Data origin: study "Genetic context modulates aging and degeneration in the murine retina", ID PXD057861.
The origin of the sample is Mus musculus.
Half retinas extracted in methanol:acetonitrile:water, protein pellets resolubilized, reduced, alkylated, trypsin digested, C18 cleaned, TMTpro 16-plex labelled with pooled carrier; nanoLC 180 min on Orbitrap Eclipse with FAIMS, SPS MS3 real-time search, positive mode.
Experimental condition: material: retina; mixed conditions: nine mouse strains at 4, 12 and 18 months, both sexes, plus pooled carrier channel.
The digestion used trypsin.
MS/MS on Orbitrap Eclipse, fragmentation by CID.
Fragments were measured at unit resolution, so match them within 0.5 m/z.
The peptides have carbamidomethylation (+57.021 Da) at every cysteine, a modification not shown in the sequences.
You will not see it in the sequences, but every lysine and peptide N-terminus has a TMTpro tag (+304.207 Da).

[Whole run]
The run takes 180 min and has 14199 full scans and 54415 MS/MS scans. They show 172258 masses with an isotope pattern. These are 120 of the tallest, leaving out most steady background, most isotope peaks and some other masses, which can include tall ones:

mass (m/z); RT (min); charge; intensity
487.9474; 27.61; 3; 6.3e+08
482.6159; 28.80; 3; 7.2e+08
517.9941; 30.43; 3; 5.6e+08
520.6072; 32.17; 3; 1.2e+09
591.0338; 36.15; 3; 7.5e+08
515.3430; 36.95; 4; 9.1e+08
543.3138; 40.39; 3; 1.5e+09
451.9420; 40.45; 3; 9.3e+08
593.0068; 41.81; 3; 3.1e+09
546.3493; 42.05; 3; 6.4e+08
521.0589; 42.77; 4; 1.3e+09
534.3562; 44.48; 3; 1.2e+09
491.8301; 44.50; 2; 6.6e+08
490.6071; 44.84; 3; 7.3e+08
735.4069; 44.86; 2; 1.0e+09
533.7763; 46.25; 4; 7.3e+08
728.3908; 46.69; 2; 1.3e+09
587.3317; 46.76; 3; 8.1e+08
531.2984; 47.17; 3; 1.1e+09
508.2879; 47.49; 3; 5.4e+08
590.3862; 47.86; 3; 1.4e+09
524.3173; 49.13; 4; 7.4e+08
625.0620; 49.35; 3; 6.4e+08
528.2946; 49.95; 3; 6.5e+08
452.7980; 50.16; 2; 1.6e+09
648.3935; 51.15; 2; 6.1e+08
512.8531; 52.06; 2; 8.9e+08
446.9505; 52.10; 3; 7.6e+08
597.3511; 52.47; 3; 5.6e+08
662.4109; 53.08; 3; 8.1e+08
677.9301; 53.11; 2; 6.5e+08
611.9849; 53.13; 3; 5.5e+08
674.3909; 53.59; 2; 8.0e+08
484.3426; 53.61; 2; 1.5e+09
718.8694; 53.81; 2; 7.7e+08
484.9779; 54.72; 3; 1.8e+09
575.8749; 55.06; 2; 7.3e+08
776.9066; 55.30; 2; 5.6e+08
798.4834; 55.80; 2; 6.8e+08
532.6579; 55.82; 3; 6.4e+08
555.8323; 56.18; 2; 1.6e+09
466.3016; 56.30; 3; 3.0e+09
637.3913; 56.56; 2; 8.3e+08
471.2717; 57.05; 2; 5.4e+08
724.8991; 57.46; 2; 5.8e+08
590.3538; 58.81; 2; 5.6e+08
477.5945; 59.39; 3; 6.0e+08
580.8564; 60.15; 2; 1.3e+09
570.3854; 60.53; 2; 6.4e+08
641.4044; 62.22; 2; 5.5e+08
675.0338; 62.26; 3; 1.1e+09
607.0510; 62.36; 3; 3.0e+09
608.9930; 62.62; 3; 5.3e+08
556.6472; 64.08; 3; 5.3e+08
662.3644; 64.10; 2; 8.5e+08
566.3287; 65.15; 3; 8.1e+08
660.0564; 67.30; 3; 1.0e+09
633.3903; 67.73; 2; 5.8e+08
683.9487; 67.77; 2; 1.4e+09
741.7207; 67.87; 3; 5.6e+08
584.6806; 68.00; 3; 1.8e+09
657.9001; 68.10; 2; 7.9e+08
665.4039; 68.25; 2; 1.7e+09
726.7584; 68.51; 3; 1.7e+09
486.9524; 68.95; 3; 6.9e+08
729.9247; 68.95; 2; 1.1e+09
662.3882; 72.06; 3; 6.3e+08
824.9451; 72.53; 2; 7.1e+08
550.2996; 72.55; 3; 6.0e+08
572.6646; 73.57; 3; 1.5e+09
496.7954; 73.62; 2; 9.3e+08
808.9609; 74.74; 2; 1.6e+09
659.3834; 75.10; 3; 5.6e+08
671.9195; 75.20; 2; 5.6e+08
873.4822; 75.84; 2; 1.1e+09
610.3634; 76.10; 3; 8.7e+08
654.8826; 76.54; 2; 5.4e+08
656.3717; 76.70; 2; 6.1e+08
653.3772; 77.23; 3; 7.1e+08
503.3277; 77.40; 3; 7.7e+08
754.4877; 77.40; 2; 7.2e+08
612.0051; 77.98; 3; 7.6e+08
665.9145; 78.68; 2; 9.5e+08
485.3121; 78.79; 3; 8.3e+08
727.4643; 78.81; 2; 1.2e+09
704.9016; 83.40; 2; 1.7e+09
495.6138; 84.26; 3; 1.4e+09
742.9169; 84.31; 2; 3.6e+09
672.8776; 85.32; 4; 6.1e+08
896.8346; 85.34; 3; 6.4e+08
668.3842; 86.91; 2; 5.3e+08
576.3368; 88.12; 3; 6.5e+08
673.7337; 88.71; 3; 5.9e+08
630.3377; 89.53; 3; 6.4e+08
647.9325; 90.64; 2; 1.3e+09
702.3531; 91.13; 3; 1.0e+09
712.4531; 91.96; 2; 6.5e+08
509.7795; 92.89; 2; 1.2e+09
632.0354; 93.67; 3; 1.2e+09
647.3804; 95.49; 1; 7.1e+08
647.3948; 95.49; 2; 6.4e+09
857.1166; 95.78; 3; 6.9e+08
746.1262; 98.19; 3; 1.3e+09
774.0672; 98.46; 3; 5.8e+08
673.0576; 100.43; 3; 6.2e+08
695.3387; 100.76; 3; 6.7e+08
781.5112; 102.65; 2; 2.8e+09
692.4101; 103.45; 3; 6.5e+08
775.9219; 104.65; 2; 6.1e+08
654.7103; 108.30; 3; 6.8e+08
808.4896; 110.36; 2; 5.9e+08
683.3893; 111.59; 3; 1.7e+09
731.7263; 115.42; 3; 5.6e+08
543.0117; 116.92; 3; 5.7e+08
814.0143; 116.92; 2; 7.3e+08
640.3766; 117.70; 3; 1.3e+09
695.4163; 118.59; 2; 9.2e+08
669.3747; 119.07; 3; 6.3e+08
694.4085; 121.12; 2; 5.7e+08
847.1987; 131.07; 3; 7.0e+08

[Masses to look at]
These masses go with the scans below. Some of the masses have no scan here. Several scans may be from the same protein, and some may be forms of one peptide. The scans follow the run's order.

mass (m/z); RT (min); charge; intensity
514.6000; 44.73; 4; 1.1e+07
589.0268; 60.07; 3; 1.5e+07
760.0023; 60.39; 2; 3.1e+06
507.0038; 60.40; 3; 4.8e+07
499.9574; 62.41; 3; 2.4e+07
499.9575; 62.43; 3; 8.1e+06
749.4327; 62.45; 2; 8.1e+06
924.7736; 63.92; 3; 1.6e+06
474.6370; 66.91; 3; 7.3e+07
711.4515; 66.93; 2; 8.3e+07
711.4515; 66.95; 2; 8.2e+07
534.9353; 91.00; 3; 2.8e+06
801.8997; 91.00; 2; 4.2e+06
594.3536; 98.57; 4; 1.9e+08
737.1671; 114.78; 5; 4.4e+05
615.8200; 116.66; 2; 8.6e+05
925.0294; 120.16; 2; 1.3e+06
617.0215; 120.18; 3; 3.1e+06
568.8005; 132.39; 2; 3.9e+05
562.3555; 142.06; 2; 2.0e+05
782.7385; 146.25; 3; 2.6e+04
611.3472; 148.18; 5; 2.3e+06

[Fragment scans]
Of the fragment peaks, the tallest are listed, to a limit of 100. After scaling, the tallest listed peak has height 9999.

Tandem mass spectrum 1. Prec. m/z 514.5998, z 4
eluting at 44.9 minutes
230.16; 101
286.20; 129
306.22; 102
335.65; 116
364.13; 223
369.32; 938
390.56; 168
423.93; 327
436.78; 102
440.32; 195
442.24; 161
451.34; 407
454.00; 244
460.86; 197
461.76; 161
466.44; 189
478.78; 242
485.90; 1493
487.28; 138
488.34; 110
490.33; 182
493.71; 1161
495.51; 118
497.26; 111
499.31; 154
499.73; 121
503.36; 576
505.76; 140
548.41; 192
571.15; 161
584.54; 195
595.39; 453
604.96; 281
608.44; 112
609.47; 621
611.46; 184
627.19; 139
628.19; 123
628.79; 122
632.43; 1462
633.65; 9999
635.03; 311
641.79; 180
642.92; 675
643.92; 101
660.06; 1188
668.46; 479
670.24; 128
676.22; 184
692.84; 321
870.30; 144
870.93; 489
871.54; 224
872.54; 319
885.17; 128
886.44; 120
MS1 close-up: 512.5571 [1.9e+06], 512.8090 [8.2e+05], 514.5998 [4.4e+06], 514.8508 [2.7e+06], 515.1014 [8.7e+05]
Interpreted peaks: 660.06 [y6^2] | 369.32 [b1^2] | 451.34 [y1]
Candidate: KPLKQPK
How sure: good, 90%
From: Translation machinery-associated protein 7 (Tma7, Q8K003)

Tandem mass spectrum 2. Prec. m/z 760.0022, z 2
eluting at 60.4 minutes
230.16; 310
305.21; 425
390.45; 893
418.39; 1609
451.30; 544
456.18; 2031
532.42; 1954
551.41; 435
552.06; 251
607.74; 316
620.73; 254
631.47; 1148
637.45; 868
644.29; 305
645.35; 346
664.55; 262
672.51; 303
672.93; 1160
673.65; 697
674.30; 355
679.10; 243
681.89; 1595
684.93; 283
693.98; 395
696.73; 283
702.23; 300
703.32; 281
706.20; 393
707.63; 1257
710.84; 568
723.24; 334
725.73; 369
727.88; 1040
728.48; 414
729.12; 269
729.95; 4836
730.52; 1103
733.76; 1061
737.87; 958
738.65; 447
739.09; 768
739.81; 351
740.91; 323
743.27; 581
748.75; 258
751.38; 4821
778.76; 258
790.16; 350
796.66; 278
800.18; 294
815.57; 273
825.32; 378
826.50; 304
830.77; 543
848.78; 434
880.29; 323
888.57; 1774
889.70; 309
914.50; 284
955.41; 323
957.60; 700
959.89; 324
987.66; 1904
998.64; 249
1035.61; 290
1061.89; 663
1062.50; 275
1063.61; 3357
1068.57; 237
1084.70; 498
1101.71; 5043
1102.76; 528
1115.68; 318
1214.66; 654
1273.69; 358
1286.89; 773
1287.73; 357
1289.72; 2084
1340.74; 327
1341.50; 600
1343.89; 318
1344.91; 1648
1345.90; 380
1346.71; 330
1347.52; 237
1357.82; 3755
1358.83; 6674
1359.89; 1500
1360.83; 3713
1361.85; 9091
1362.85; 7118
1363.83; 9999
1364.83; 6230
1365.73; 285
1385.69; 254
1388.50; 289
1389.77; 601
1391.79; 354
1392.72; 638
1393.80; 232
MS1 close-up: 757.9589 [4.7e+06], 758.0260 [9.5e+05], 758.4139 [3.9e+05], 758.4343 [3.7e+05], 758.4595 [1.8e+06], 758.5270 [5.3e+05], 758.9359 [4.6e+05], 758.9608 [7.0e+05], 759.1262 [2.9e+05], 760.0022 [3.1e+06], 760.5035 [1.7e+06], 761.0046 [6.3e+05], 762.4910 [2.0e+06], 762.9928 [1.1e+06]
Interpreted peaks: 1101.71 [y7] | 751.38 [precursor-H2O^2] | 1063.61 [b4] | 456.18 [y4] | 532.42 [b2] | 987.66 [y6] | 888.57 [y5] | 1344.91 [b7] | 418.39 [b1] | 672.93 [b7^2] | 631.47 [b3] | 390.45 [a1] | 637.45 [b6^2] | 1102.76 [y7 M+1] | 1084.70 [y7-NH3] | 1345.90 [b7 M+1] | 889.70 [y5 M+1]
Candidate: LNVKPLAR
How sure: firm, 99%
From: Acetyl-CoA acetyltransferase, mitochondrial (Acat1, Q8QZT1)

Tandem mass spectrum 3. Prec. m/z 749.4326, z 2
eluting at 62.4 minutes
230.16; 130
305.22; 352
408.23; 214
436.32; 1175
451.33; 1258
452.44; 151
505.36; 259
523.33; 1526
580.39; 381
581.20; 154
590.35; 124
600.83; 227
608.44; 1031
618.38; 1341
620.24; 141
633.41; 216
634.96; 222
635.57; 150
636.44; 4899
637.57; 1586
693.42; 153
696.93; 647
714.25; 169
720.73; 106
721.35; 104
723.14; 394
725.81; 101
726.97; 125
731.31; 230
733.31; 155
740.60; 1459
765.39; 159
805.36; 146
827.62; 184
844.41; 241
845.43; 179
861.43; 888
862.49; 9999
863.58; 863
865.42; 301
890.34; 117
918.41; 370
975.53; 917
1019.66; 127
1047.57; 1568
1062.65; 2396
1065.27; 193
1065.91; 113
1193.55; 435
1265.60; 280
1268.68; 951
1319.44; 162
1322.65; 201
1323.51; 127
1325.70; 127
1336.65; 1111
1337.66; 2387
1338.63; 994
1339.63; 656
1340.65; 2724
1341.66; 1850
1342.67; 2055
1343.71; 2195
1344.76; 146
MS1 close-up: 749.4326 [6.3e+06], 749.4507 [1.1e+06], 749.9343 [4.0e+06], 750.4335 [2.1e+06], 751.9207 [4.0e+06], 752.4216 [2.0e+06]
Interpreted peaks: 862.49 [y5] | 636.44 [b3] | 1062.65 [y7] | 637.57 [b3 M+1] | 1047.57 [b7] | 523.33 [b2] | 740.60 [precursor-H2O^2] | 618.38 [b3-H2O] | 451.33 [y1] | 436.32 [b1] | 608.44 [a3] | 975.53 [y6] | 861.43 [b5] | 863.58 [y5 M+1] | 580.39 [y2] | 918.41 [b6] | 505.36 [b2-H2O] | 408.23 [a1] | 581.20 [y2 M+1] | 452.44 [y1 M+1]
Candidate: MSLPQGEK
How sure: firm, 99%
From: Glutamine synthetase (Glul, P15105)

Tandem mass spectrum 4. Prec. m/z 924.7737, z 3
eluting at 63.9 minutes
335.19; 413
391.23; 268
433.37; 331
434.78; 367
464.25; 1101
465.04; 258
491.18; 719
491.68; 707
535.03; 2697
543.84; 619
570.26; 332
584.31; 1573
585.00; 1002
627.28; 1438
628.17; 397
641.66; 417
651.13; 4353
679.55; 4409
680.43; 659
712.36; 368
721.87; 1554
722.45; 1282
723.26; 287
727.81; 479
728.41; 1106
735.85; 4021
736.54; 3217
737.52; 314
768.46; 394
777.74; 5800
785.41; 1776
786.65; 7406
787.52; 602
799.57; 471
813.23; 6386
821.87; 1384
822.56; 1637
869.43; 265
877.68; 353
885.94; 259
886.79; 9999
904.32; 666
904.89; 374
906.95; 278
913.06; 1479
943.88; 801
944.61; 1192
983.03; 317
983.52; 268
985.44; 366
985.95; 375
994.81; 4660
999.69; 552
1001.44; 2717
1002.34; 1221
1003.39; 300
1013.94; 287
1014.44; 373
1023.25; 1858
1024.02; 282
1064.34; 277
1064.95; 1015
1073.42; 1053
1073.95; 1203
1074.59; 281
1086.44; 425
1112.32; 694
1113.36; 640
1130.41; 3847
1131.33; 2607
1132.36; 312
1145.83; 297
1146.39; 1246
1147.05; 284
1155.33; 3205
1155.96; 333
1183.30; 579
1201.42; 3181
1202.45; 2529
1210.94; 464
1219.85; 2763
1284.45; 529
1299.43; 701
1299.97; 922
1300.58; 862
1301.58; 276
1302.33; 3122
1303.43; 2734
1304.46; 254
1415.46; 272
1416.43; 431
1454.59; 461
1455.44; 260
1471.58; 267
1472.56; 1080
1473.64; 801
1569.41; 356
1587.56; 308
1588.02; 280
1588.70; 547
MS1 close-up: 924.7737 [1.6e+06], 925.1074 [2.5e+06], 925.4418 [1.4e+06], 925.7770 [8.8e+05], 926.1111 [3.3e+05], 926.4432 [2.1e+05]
Interpreted peaks: 886.79 [b15^2] | 786.65 [b13^2] | 813.23 [b14-H2O^2] | 777.74 [b13-H2O^2] | 994.81 [b17^2] | 679.55 [b11^2] | 651.13 [b10^2] | 735.85 [b12^2] | 1130.41 [y9] | 1155.33 [b20^2] | 1201.42 [y10] | 1302.33 [y11] | 1219.85 [b21^2] | 1303.43 [y11 M+1] | 1001.44 [y8] | 1131.33 [y9 M+1] | 1202.45 [y10 M+1] | 1023.25 [b18^2] | 785.41 [y6] | 627.28 [y4] | 821.87 [b14^2] | 1146.39 [b20-H2O^2] | 1002.34 [y8 M+1] | 1073.95 [b19^2] | 728.41 [y5] | 464.25 [y3] | 1472.56 [y13] | 1064.95 [b19-H2O^2 or b19-NH3^2] | 1299.97 [b22^2] | 1300.58 [b10] | 943.88 [y17^2 or b16^2] | 1473.64 [y13 M+1] | 999.69 [b7] | 799.57 [b5] | 335.19 [y2] | 628.17 [y4 M+1] | 712.36 [b4] | 570.26 [b2] | 433.37 [b1] | 1587.56 [y14] | 1301.58 [b10 M+1] | 983.52 [y8-H2O]
Candidate: QHAASSLSVDGLTAEDTGTYECR
How sure: firm, 99%
From: Basigin (Bsg, P18572)

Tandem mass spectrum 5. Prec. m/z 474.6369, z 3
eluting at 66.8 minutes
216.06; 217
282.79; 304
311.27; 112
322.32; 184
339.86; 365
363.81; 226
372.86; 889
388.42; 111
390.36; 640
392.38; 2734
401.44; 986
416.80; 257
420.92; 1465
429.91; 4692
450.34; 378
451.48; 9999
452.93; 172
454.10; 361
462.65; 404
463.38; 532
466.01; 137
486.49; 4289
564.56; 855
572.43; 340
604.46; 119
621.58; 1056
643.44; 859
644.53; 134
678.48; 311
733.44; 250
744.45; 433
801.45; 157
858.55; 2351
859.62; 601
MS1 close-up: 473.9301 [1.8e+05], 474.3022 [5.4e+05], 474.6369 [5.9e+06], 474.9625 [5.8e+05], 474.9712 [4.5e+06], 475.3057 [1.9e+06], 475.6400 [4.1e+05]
Interpreted peaks: 451.48 [y1] | 429.91 [b7^2] | 486.49 [b8^2] | 392.38 [b6-H2O^2] | 858.55 [b7] | 420.92 [b7-H2O^2] | 621.58 [y3] | 401.44 [b6^2] | 372.86 [b5^2] | 643.44 [b4] | 564.56 [y2] | 390.36 [y5^2] | 859.62 [b7 M+1] | 744.45 [b5] | 339.86 [y4^2] | 572.43 [b3] | 678.48 [y4] | 282.79 [y2^2] | 416.80 [y6-H2O^2] | 363.81 [b5-H2O^2] | 801.45 [b6] | 644.53 [b4 M+1]
Candidate: GPLATGGIK
How sure: firm, 99%
From: Translation machinery-associated protein 7 (Tma7, Q8K003)

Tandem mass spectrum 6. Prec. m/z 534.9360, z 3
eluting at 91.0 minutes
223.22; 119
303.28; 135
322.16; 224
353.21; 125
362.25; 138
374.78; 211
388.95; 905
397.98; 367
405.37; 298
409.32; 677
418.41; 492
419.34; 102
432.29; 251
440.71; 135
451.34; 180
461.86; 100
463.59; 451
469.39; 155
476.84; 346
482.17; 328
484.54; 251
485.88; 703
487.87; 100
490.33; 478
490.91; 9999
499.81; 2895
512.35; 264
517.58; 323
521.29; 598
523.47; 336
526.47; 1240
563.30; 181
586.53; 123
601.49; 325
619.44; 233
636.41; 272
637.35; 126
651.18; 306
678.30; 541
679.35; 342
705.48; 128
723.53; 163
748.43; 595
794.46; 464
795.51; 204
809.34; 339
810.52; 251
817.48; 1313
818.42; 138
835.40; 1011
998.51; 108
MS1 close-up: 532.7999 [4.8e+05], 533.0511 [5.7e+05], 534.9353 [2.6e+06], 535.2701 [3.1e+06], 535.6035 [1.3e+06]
Interpreted peaks: 388.95 [b5-H2O^2] | 678.30 [y5] | 794.46 [b5] | 397.98 [b5^2] | 809.34 [y6] | 523.47 [b2] | 405.37 [y6^2] | 636.41 [b3] | 484.54 [y8^2] | 432.29 [y3] | 795.51 [b5 M+1] | 637.35 [b3 M+1]
Candidate: FALSAMDMEQR
How sure: good, 90%
From: Glutaminase kidney isoform, mitochondrial (Gls, D3Z7P3)

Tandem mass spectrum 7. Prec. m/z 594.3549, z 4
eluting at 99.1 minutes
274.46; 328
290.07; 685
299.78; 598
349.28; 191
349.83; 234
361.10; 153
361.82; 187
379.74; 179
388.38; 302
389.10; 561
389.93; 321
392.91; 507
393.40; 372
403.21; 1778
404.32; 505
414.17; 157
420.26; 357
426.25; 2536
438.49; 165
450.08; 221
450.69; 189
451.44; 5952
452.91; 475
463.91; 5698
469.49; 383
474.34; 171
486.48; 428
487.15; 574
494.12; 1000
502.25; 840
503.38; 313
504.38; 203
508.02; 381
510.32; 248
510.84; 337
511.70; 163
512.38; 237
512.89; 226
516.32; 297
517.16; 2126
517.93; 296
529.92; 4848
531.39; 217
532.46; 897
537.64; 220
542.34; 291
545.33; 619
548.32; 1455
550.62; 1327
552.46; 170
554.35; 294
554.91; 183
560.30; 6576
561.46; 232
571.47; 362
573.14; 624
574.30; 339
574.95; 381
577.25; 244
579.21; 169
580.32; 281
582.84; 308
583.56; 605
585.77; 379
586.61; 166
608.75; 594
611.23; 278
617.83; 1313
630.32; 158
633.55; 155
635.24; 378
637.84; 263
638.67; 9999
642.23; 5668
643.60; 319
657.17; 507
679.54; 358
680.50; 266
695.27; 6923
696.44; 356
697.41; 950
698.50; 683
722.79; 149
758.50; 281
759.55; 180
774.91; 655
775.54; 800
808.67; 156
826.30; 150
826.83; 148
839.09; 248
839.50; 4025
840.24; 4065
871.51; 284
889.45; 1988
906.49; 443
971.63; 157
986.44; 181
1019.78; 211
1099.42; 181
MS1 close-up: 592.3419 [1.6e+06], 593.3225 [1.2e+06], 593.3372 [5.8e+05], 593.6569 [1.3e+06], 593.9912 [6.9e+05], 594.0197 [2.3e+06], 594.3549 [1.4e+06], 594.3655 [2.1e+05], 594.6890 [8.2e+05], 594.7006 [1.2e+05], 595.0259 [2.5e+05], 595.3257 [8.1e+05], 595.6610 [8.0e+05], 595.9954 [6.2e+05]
Interpreted peaks: 638.67 [b6^2] | 695.27 [b7^2] | 451.44 [y1] | 839.50 [b9^2] | 517.16 [b2] | 889.45 [b10^2] | 550.62 [y6^2] | 494.12 [y5^2] | 697.41 [y3] | 532.46 [b4^2] | 420.26 [b1]
Candidate: DPNKLVLCEVFK
How sure: firm, 99%
From: Glutamine synthetase (Glul, P15105)

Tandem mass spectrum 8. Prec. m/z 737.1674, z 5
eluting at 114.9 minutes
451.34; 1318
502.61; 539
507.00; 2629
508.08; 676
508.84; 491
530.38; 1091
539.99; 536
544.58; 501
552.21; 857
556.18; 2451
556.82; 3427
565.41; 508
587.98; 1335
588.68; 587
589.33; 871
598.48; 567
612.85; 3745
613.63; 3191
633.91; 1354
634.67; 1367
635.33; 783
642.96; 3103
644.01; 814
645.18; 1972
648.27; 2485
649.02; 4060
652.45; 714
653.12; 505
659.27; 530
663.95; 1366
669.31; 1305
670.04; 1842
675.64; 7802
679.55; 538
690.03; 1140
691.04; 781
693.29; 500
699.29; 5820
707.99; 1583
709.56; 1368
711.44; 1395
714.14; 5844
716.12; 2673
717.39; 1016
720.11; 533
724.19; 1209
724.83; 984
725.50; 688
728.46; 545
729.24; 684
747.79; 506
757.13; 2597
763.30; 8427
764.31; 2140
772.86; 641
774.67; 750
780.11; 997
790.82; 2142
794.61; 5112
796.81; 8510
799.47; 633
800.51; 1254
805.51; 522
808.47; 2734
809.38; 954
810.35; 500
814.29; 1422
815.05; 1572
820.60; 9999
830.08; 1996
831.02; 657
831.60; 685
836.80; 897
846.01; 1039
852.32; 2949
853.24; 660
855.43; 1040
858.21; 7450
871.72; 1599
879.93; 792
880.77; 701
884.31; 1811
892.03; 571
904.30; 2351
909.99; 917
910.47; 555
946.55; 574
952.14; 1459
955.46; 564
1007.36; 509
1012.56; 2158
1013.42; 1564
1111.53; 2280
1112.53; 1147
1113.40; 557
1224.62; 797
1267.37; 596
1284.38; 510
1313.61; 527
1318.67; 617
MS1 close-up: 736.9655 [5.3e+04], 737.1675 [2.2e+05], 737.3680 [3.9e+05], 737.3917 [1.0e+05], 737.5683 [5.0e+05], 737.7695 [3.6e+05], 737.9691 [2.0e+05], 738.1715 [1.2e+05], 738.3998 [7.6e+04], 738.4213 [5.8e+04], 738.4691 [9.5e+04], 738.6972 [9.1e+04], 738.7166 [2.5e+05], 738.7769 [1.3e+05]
Interpreted peaks: 796.81 [y19^3] | 675.64 [y16^3] | 858.21 [y21^3] | 714.14 [y17^3] | 642.96 [y12^2 or y15^3] | 808.47 [b4] | 716.12 [y7] | 1111.53 [b7] | 1012.56 [b6 or y16^2] | 1112.53 [b7 M+1] | 809.38 [b4 M+1] | 909.99 [y23^3] | 1224.62 [b8] | 955.46 [b5] | 659.27 [y6] | 747.79 [y14^2] | 693.29 [b3]
Candidate: VCEDFGVIATFDPKPIPGNWNGAGCHTN
How sure: firm, 99%
From: Glutamine synthetase (Glul, P15105)

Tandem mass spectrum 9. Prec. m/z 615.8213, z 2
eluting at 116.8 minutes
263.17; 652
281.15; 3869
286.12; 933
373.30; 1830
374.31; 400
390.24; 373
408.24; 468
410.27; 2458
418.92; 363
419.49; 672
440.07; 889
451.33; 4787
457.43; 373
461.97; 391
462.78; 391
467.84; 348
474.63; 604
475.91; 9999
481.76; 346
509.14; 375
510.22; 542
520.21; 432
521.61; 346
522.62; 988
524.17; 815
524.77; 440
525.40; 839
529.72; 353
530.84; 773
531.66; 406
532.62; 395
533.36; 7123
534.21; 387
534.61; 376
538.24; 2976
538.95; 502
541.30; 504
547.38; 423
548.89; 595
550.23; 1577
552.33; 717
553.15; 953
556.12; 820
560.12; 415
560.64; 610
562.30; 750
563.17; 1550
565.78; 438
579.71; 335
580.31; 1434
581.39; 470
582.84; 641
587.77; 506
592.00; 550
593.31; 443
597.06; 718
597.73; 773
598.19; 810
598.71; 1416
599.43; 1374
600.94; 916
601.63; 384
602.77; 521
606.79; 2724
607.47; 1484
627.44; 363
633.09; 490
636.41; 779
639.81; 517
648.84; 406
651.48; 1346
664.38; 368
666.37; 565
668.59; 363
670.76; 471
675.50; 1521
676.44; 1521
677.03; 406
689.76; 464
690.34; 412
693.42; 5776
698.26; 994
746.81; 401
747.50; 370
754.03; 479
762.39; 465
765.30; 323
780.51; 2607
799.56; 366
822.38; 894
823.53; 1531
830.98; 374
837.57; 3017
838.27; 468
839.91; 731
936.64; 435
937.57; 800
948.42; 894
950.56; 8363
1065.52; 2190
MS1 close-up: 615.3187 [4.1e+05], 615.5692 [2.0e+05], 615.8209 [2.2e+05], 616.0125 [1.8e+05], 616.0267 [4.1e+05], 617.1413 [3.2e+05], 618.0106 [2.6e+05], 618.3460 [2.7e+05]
Interpreted peaks: 950.56 [b7] | 693.42 [b4] | 451.33 [y4] | 281.15 [y2] | 837.57 [b6] | 538.24 [y5] | 606.79 [precursor-H2O^2] | 780.51 [b5] | 1065.52 [b8] | 675.50 [b4-H2O] | 580.31 [b3] | 651.48 [y6] | 562.30 [b3-H2O] | 552.33 [a3] | 263.17 [y2-H2O] | 581.39 [b3 M+1] | 762.39 [b5-H2O]
Candidate: SGMISGLDF
How sure: firm, 99%
From: Electrogenic aspartate/glutamate antiporter SLC25A12, mitochondrial (Slc25a12, Q8BH59)

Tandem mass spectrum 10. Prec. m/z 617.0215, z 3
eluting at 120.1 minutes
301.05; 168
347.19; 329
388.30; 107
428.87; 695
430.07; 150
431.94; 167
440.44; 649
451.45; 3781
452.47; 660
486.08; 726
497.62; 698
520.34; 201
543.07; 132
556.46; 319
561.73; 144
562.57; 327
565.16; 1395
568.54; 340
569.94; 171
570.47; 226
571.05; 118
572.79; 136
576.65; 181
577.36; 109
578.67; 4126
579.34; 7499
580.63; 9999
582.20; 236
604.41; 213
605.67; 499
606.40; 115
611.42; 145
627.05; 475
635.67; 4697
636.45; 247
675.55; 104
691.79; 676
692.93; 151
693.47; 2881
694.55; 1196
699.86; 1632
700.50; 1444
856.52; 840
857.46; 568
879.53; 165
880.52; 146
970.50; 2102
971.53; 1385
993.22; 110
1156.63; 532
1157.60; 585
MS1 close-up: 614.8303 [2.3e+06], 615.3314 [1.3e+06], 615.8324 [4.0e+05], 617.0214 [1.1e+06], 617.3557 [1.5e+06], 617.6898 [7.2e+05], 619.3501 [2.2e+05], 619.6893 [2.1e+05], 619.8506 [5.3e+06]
Interpreted peaks: 580.63 [y2] | 635.67 [y7^2 or b7^2] | 578.67 [y6^2 or b6^2] | 451.45 [y1] | 693.47 [y3 or b3] | 970.50 [b5] | 699.86 [b8^2 or y8^2] | 971.53 [b5 M+1] | 856.52 [b4] | 486.08 [b5^2] | 497.62 [y5^2] | 428.87 [b4^2] | 452.47 [y1 M+1] | 440.44 [y4^2] | 857.46 [b4 M+1] | 879.53 [y4]
Candidate: FQLYNWLEK
How sure: firm, 99%
From: DmX-like protein 2 (Dmxl2, Q8BPN8)

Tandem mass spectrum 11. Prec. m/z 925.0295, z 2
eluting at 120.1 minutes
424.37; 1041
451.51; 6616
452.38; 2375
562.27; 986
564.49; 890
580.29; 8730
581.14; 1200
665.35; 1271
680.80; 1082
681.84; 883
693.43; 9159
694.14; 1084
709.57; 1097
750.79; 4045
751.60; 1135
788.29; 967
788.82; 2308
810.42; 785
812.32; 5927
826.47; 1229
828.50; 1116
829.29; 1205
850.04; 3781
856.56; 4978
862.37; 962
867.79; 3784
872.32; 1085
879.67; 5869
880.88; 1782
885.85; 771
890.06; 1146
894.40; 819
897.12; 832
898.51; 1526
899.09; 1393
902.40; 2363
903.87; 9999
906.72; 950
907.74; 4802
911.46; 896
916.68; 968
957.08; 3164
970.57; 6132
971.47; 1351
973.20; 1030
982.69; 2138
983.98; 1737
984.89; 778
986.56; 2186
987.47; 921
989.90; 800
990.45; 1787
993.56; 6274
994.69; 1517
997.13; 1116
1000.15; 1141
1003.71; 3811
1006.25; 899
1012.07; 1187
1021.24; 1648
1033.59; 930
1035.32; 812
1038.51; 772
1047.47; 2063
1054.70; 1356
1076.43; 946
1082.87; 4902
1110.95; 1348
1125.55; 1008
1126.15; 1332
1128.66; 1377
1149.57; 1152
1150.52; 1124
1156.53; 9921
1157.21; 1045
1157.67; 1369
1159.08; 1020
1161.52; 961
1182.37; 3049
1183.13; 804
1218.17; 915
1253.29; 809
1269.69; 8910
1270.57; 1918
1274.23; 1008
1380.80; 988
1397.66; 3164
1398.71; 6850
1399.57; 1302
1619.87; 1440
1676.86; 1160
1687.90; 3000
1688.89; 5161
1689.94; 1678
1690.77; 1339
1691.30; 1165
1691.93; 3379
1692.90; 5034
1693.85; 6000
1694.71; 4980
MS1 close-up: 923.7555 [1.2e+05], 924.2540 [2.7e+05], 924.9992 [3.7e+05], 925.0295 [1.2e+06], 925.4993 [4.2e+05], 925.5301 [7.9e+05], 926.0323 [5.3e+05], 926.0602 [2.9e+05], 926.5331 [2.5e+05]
Same neutral mass as scan 10, at another charge and at about the same time. Recurring here: scan 10's b4, b5, y1 and y4.
Interpreted peaks: 1156.53 [y6] | 693.43 [y3 or b3] | 1269.69 [y7] | 580.29 [y2 or b2] | 1398.71 [b8] | 451.51 [y1] | 993.56 [y5] | 970.57 [b5] | 879.67 [y4] | 856.56 [b4] | 1397.66 [y8] | 1270.57 [y7 M+1] | 994.69 [y5 M+1] | 971.47 [b5 M+1] | 1399.57 [b8 M+1] | 665.35 [a3] | 424.37 [a1] | 1380.80 [b8-H2O or y8-NH3] | 562.27 [b2-H2O or y2-H2O]
Candidate: FQLYNWLEK
How sure: firm, 99%
From: DmX-like protein 2 (Dmxl2, Q8BPN8)

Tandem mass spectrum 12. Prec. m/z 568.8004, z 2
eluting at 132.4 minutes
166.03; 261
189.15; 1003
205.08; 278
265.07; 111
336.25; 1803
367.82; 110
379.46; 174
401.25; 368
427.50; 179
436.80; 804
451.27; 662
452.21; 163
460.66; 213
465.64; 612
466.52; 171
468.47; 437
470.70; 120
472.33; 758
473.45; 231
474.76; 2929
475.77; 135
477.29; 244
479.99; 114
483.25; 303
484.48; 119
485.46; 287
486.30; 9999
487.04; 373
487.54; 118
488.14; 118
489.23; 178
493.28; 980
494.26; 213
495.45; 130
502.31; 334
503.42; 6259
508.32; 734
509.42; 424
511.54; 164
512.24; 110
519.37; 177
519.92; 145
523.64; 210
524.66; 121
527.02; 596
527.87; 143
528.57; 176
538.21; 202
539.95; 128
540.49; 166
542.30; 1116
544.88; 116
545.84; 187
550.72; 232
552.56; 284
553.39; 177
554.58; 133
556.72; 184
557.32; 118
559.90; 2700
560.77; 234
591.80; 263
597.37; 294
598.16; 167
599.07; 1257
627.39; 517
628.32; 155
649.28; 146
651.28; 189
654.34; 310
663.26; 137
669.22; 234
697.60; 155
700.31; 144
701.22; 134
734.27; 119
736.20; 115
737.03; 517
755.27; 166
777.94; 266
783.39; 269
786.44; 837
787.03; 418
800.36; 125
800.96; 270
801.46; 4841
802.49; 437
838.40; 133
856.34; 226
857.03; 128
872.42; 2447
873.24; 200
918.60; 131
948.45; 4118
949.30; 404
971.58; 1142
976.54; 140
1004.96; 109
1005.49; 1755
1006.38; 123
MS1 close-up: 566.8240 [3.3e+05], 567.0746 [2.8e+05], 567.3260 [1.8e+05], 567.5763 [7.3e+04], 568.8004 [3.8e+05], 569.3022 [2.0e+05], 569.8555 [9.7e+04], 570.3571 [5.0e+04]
Interpreted peaks: 801.46 [b4] | 948.45 [b5] | 559.90 [precursor-H2O^2] | 336.25 [y3] | 1005.49 [b6] | 189.15 [y2] | 802.49 [b4 M+1] | 949.30 [b5 M+1] | 654.34 [b3] | 483.25 [y4] | 597.37 [b2] | 783.39 [b4-H2O] | 1006.38 [b6 M+1]
Candidate: YEGFFGL
How sure: firm, 99%
From: Electrogenic aspartate/glutamate antiporter SLC25A12, mitochondrial (Slc25a12, Q8BH59) (or a close relative)

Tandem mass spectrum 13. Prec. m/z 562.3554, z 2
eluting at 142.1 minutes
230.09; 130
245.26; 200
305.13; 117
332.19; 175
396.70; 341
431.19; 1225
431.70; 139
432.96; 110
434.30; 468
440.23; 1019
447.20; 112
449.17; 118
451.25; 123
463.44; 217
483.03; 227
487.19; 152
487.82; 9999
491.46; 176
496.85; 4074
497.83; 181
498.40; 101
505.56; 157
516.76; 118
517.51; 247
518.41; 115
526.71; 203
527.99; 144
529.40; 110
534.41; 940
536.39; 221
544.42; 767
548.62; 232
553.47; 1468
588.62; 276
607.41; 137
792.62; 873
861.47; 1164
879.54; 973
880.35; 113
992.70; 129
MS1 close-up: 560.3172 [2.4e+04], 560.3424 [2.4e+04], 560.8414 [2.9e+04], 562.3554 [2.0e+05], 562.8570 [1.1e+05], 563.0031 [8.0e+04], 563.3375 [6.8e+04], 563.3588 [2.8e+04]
Interpreted peaks: none
Candidate: unassigned

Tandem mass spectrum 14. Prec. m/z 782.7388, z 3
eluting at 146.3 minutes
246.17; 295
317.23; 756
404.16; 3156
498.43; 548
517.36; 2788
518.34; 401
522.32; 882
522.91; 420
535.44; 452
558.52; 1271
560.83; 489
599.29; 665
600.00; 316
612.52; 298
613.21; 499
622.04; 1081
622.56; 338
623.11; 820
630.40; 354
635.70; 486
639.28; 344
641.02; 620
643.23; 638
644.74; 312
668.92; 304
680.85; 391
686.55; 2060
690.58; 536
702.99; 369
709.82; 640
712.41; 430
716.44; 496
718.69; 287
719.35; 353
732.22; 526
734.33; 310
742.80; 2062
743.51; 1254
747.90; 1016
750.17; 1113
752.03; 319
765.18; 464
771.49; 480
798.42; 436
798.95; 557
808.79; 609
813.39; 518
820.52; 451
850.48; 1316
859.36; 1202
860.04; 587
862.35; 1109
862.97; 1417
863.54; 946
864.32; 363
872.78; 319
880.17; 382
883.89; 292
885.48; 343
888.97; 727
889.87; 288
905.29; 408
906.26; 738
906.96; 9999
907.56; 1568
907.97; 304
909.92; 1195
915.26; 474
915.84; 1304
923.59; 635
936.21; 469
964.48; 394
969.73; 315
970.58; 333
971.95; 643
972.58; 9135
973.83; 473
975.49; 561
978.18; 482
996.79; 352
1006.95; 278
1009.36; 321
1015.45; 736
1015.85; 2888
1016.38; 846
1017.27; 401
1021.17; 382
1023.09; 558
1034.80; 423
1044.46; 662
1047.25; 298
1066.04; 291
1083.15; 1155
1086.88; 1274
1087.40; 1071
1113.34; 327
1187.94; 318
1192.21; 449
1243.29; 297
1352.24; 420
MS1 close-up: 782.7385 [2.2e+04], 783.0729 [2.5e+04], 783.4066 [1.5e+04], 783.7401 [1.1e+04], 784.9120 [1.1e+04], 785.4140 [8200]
Interpreted peaks: 404.16 [y4] | 1015.85 [b15^2] | 517.36 [y5] | 742.80 [b10^2] | 686.55 [b9^2 or b3] | 915.84 [b13^2] | 1086.88 [b17^2] | 859.36 [b12^2] | 862.35 [y8] | 522.32 [b6^2] | 317.23 [y3] | 599.29 [b2] | 975.49 [y9] | 518.34 [y5 M+1] | 630.40 [y6] | 246.17 [y2]
Candidate: MYSVEEAEQLMTLISAAR
How sure: good, 90%
From: Protein O-GlcNAcase (Oga, Q9EQQ9)

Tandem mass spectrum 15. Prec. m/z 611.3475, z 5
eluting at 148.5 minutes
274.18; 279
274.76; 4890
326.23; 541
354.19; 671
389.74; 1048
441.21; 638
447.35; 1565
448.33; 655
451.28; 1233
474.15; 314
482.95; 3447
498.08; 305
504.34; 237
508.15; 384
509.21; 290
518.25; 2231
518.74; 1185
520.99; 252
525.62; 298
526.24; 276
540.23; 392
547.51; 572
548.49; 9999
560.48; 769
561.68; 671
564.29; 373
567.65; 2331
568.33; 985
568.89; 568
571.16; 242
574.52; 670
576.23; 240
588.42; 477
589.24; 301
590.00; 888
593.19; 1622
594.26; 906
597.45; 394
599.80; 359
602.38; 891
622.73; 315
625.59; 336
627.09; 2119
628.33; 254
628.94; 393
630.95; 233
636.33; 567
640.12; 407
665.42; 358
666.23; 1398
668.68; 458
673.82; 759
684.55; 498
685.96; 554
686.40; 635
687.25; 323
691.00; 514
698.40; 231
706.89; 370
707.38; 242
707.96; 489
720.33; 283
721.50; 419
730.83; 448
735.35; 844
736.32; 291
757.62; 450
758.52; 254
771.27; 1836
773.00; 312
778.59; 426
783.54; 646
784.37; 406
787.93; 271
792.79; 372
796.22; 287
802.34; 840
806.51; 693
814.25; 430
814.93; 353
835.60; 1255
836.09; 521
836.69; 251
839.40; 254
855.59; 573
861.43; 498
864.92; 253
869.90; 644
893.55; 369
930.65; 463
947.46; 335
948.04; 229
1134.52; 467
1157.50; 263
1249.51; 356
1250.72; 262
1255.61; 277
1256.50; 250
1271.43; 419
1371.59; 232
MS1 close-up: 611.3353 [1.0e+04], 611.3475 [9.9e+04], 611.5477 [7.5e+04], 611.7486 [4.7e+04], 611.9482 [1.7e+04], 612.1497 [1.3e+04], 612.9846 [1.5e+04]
Interpreted peaks: 548.49 [y2] | 274.76 [y2^2] | 482.95 [b7^2] | 447.35 [b6^2] | 666.23 [y10^2] | 451.28 [y1] | 389.74 [b5^2] | 560.48 [b3] | 778.59 [b5] | 893.55 [b6] | 707.38 [b4]
Candidate: IAAFADAAVDPIDFPLAPAYAVPK as its M+1 isotope
How sure: good, 90%
From: Acetyl-CoA acetyltransferase, mitochondrial (Acat1, Q8QZT1)

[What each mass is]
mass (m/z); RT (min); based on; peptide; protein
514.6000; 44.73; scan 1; KPLKQPK; Tma7
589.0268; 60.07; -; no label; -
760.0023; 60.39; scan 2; LNVKPLAR; Acat1
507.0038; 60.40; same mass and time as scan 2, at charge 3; LNVKPLAR; Acat1
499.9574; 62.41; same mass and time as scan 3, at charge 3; MSLPQGEK; Glul
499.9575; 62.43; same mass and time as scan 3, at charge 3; MSLPQGEK; Glul
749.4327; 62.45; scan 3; MSLPQGEK; Glul
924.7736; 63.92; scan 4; QHAASSLSVDGLTAEDTGTYECR; Bsg
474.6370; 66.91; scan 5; GPLATGGIK; Tma7
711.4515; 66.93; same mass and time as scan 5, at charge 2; GPLATGGIK; Tma7
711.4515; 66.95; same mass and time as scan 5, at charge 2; GPLATGGIK; Tma7
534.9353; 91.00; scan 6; FALSAMDMEQR; Gls
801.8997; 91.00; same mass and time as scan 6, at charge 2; FALSAMDMEQR; Gls
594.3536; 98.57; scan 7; DPNKLVLCEVFK; Glul
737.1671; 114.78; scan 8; VCEDFGVIATFDPKPIPGNWNGAGCHTN; Glul
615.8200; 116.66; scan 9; SGMISGLDF; Slc25a12
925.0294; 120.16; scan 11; FQLYNWLEK; Dmxl2
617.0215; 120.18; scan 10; FQLYNWLEK; Dmxl2
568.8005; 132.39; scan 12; YEGFFGL; Slc25a12 (or a close relative)
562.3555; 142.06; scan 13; no label; -
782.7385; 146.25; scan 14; MYSVEEAEQLMTLISAAR; Oga
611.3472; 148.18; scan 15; IAAFADAAVDPIDFPLAPAYAVPK as its M+1 isotope; Acat1

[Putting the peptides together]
- Scans 1 and 5: 2 peptides of Translation machinery-associated protein 7 (Tma7, Q8K003). These scans cover residues 10-16 and 51-59 of its 64 residues.
- Scans 2 and 15: 2 peptides of Acetyl-CoA acetyltransferase, mitochondrial (Acat1, Q8QZT1). These scans cover residues 301-332 of its 424 residues.
- Scans 3, 7 and 8: 3 peptides of Glutamine synthetase (Glul, P15105). These scans cover residues 18-25, 92-103 and 228-255 of its 373 residues.
- Scans 9 and 12: 2 peptides of Electrogenic aspartate/glutamate antiporter SLC25A12, mitochondrial (Slc25a12, Q8BH59). These scans cover residues 174-182 and 382-388 of its 677 residues. 1 of the peptides could also come from a close relative.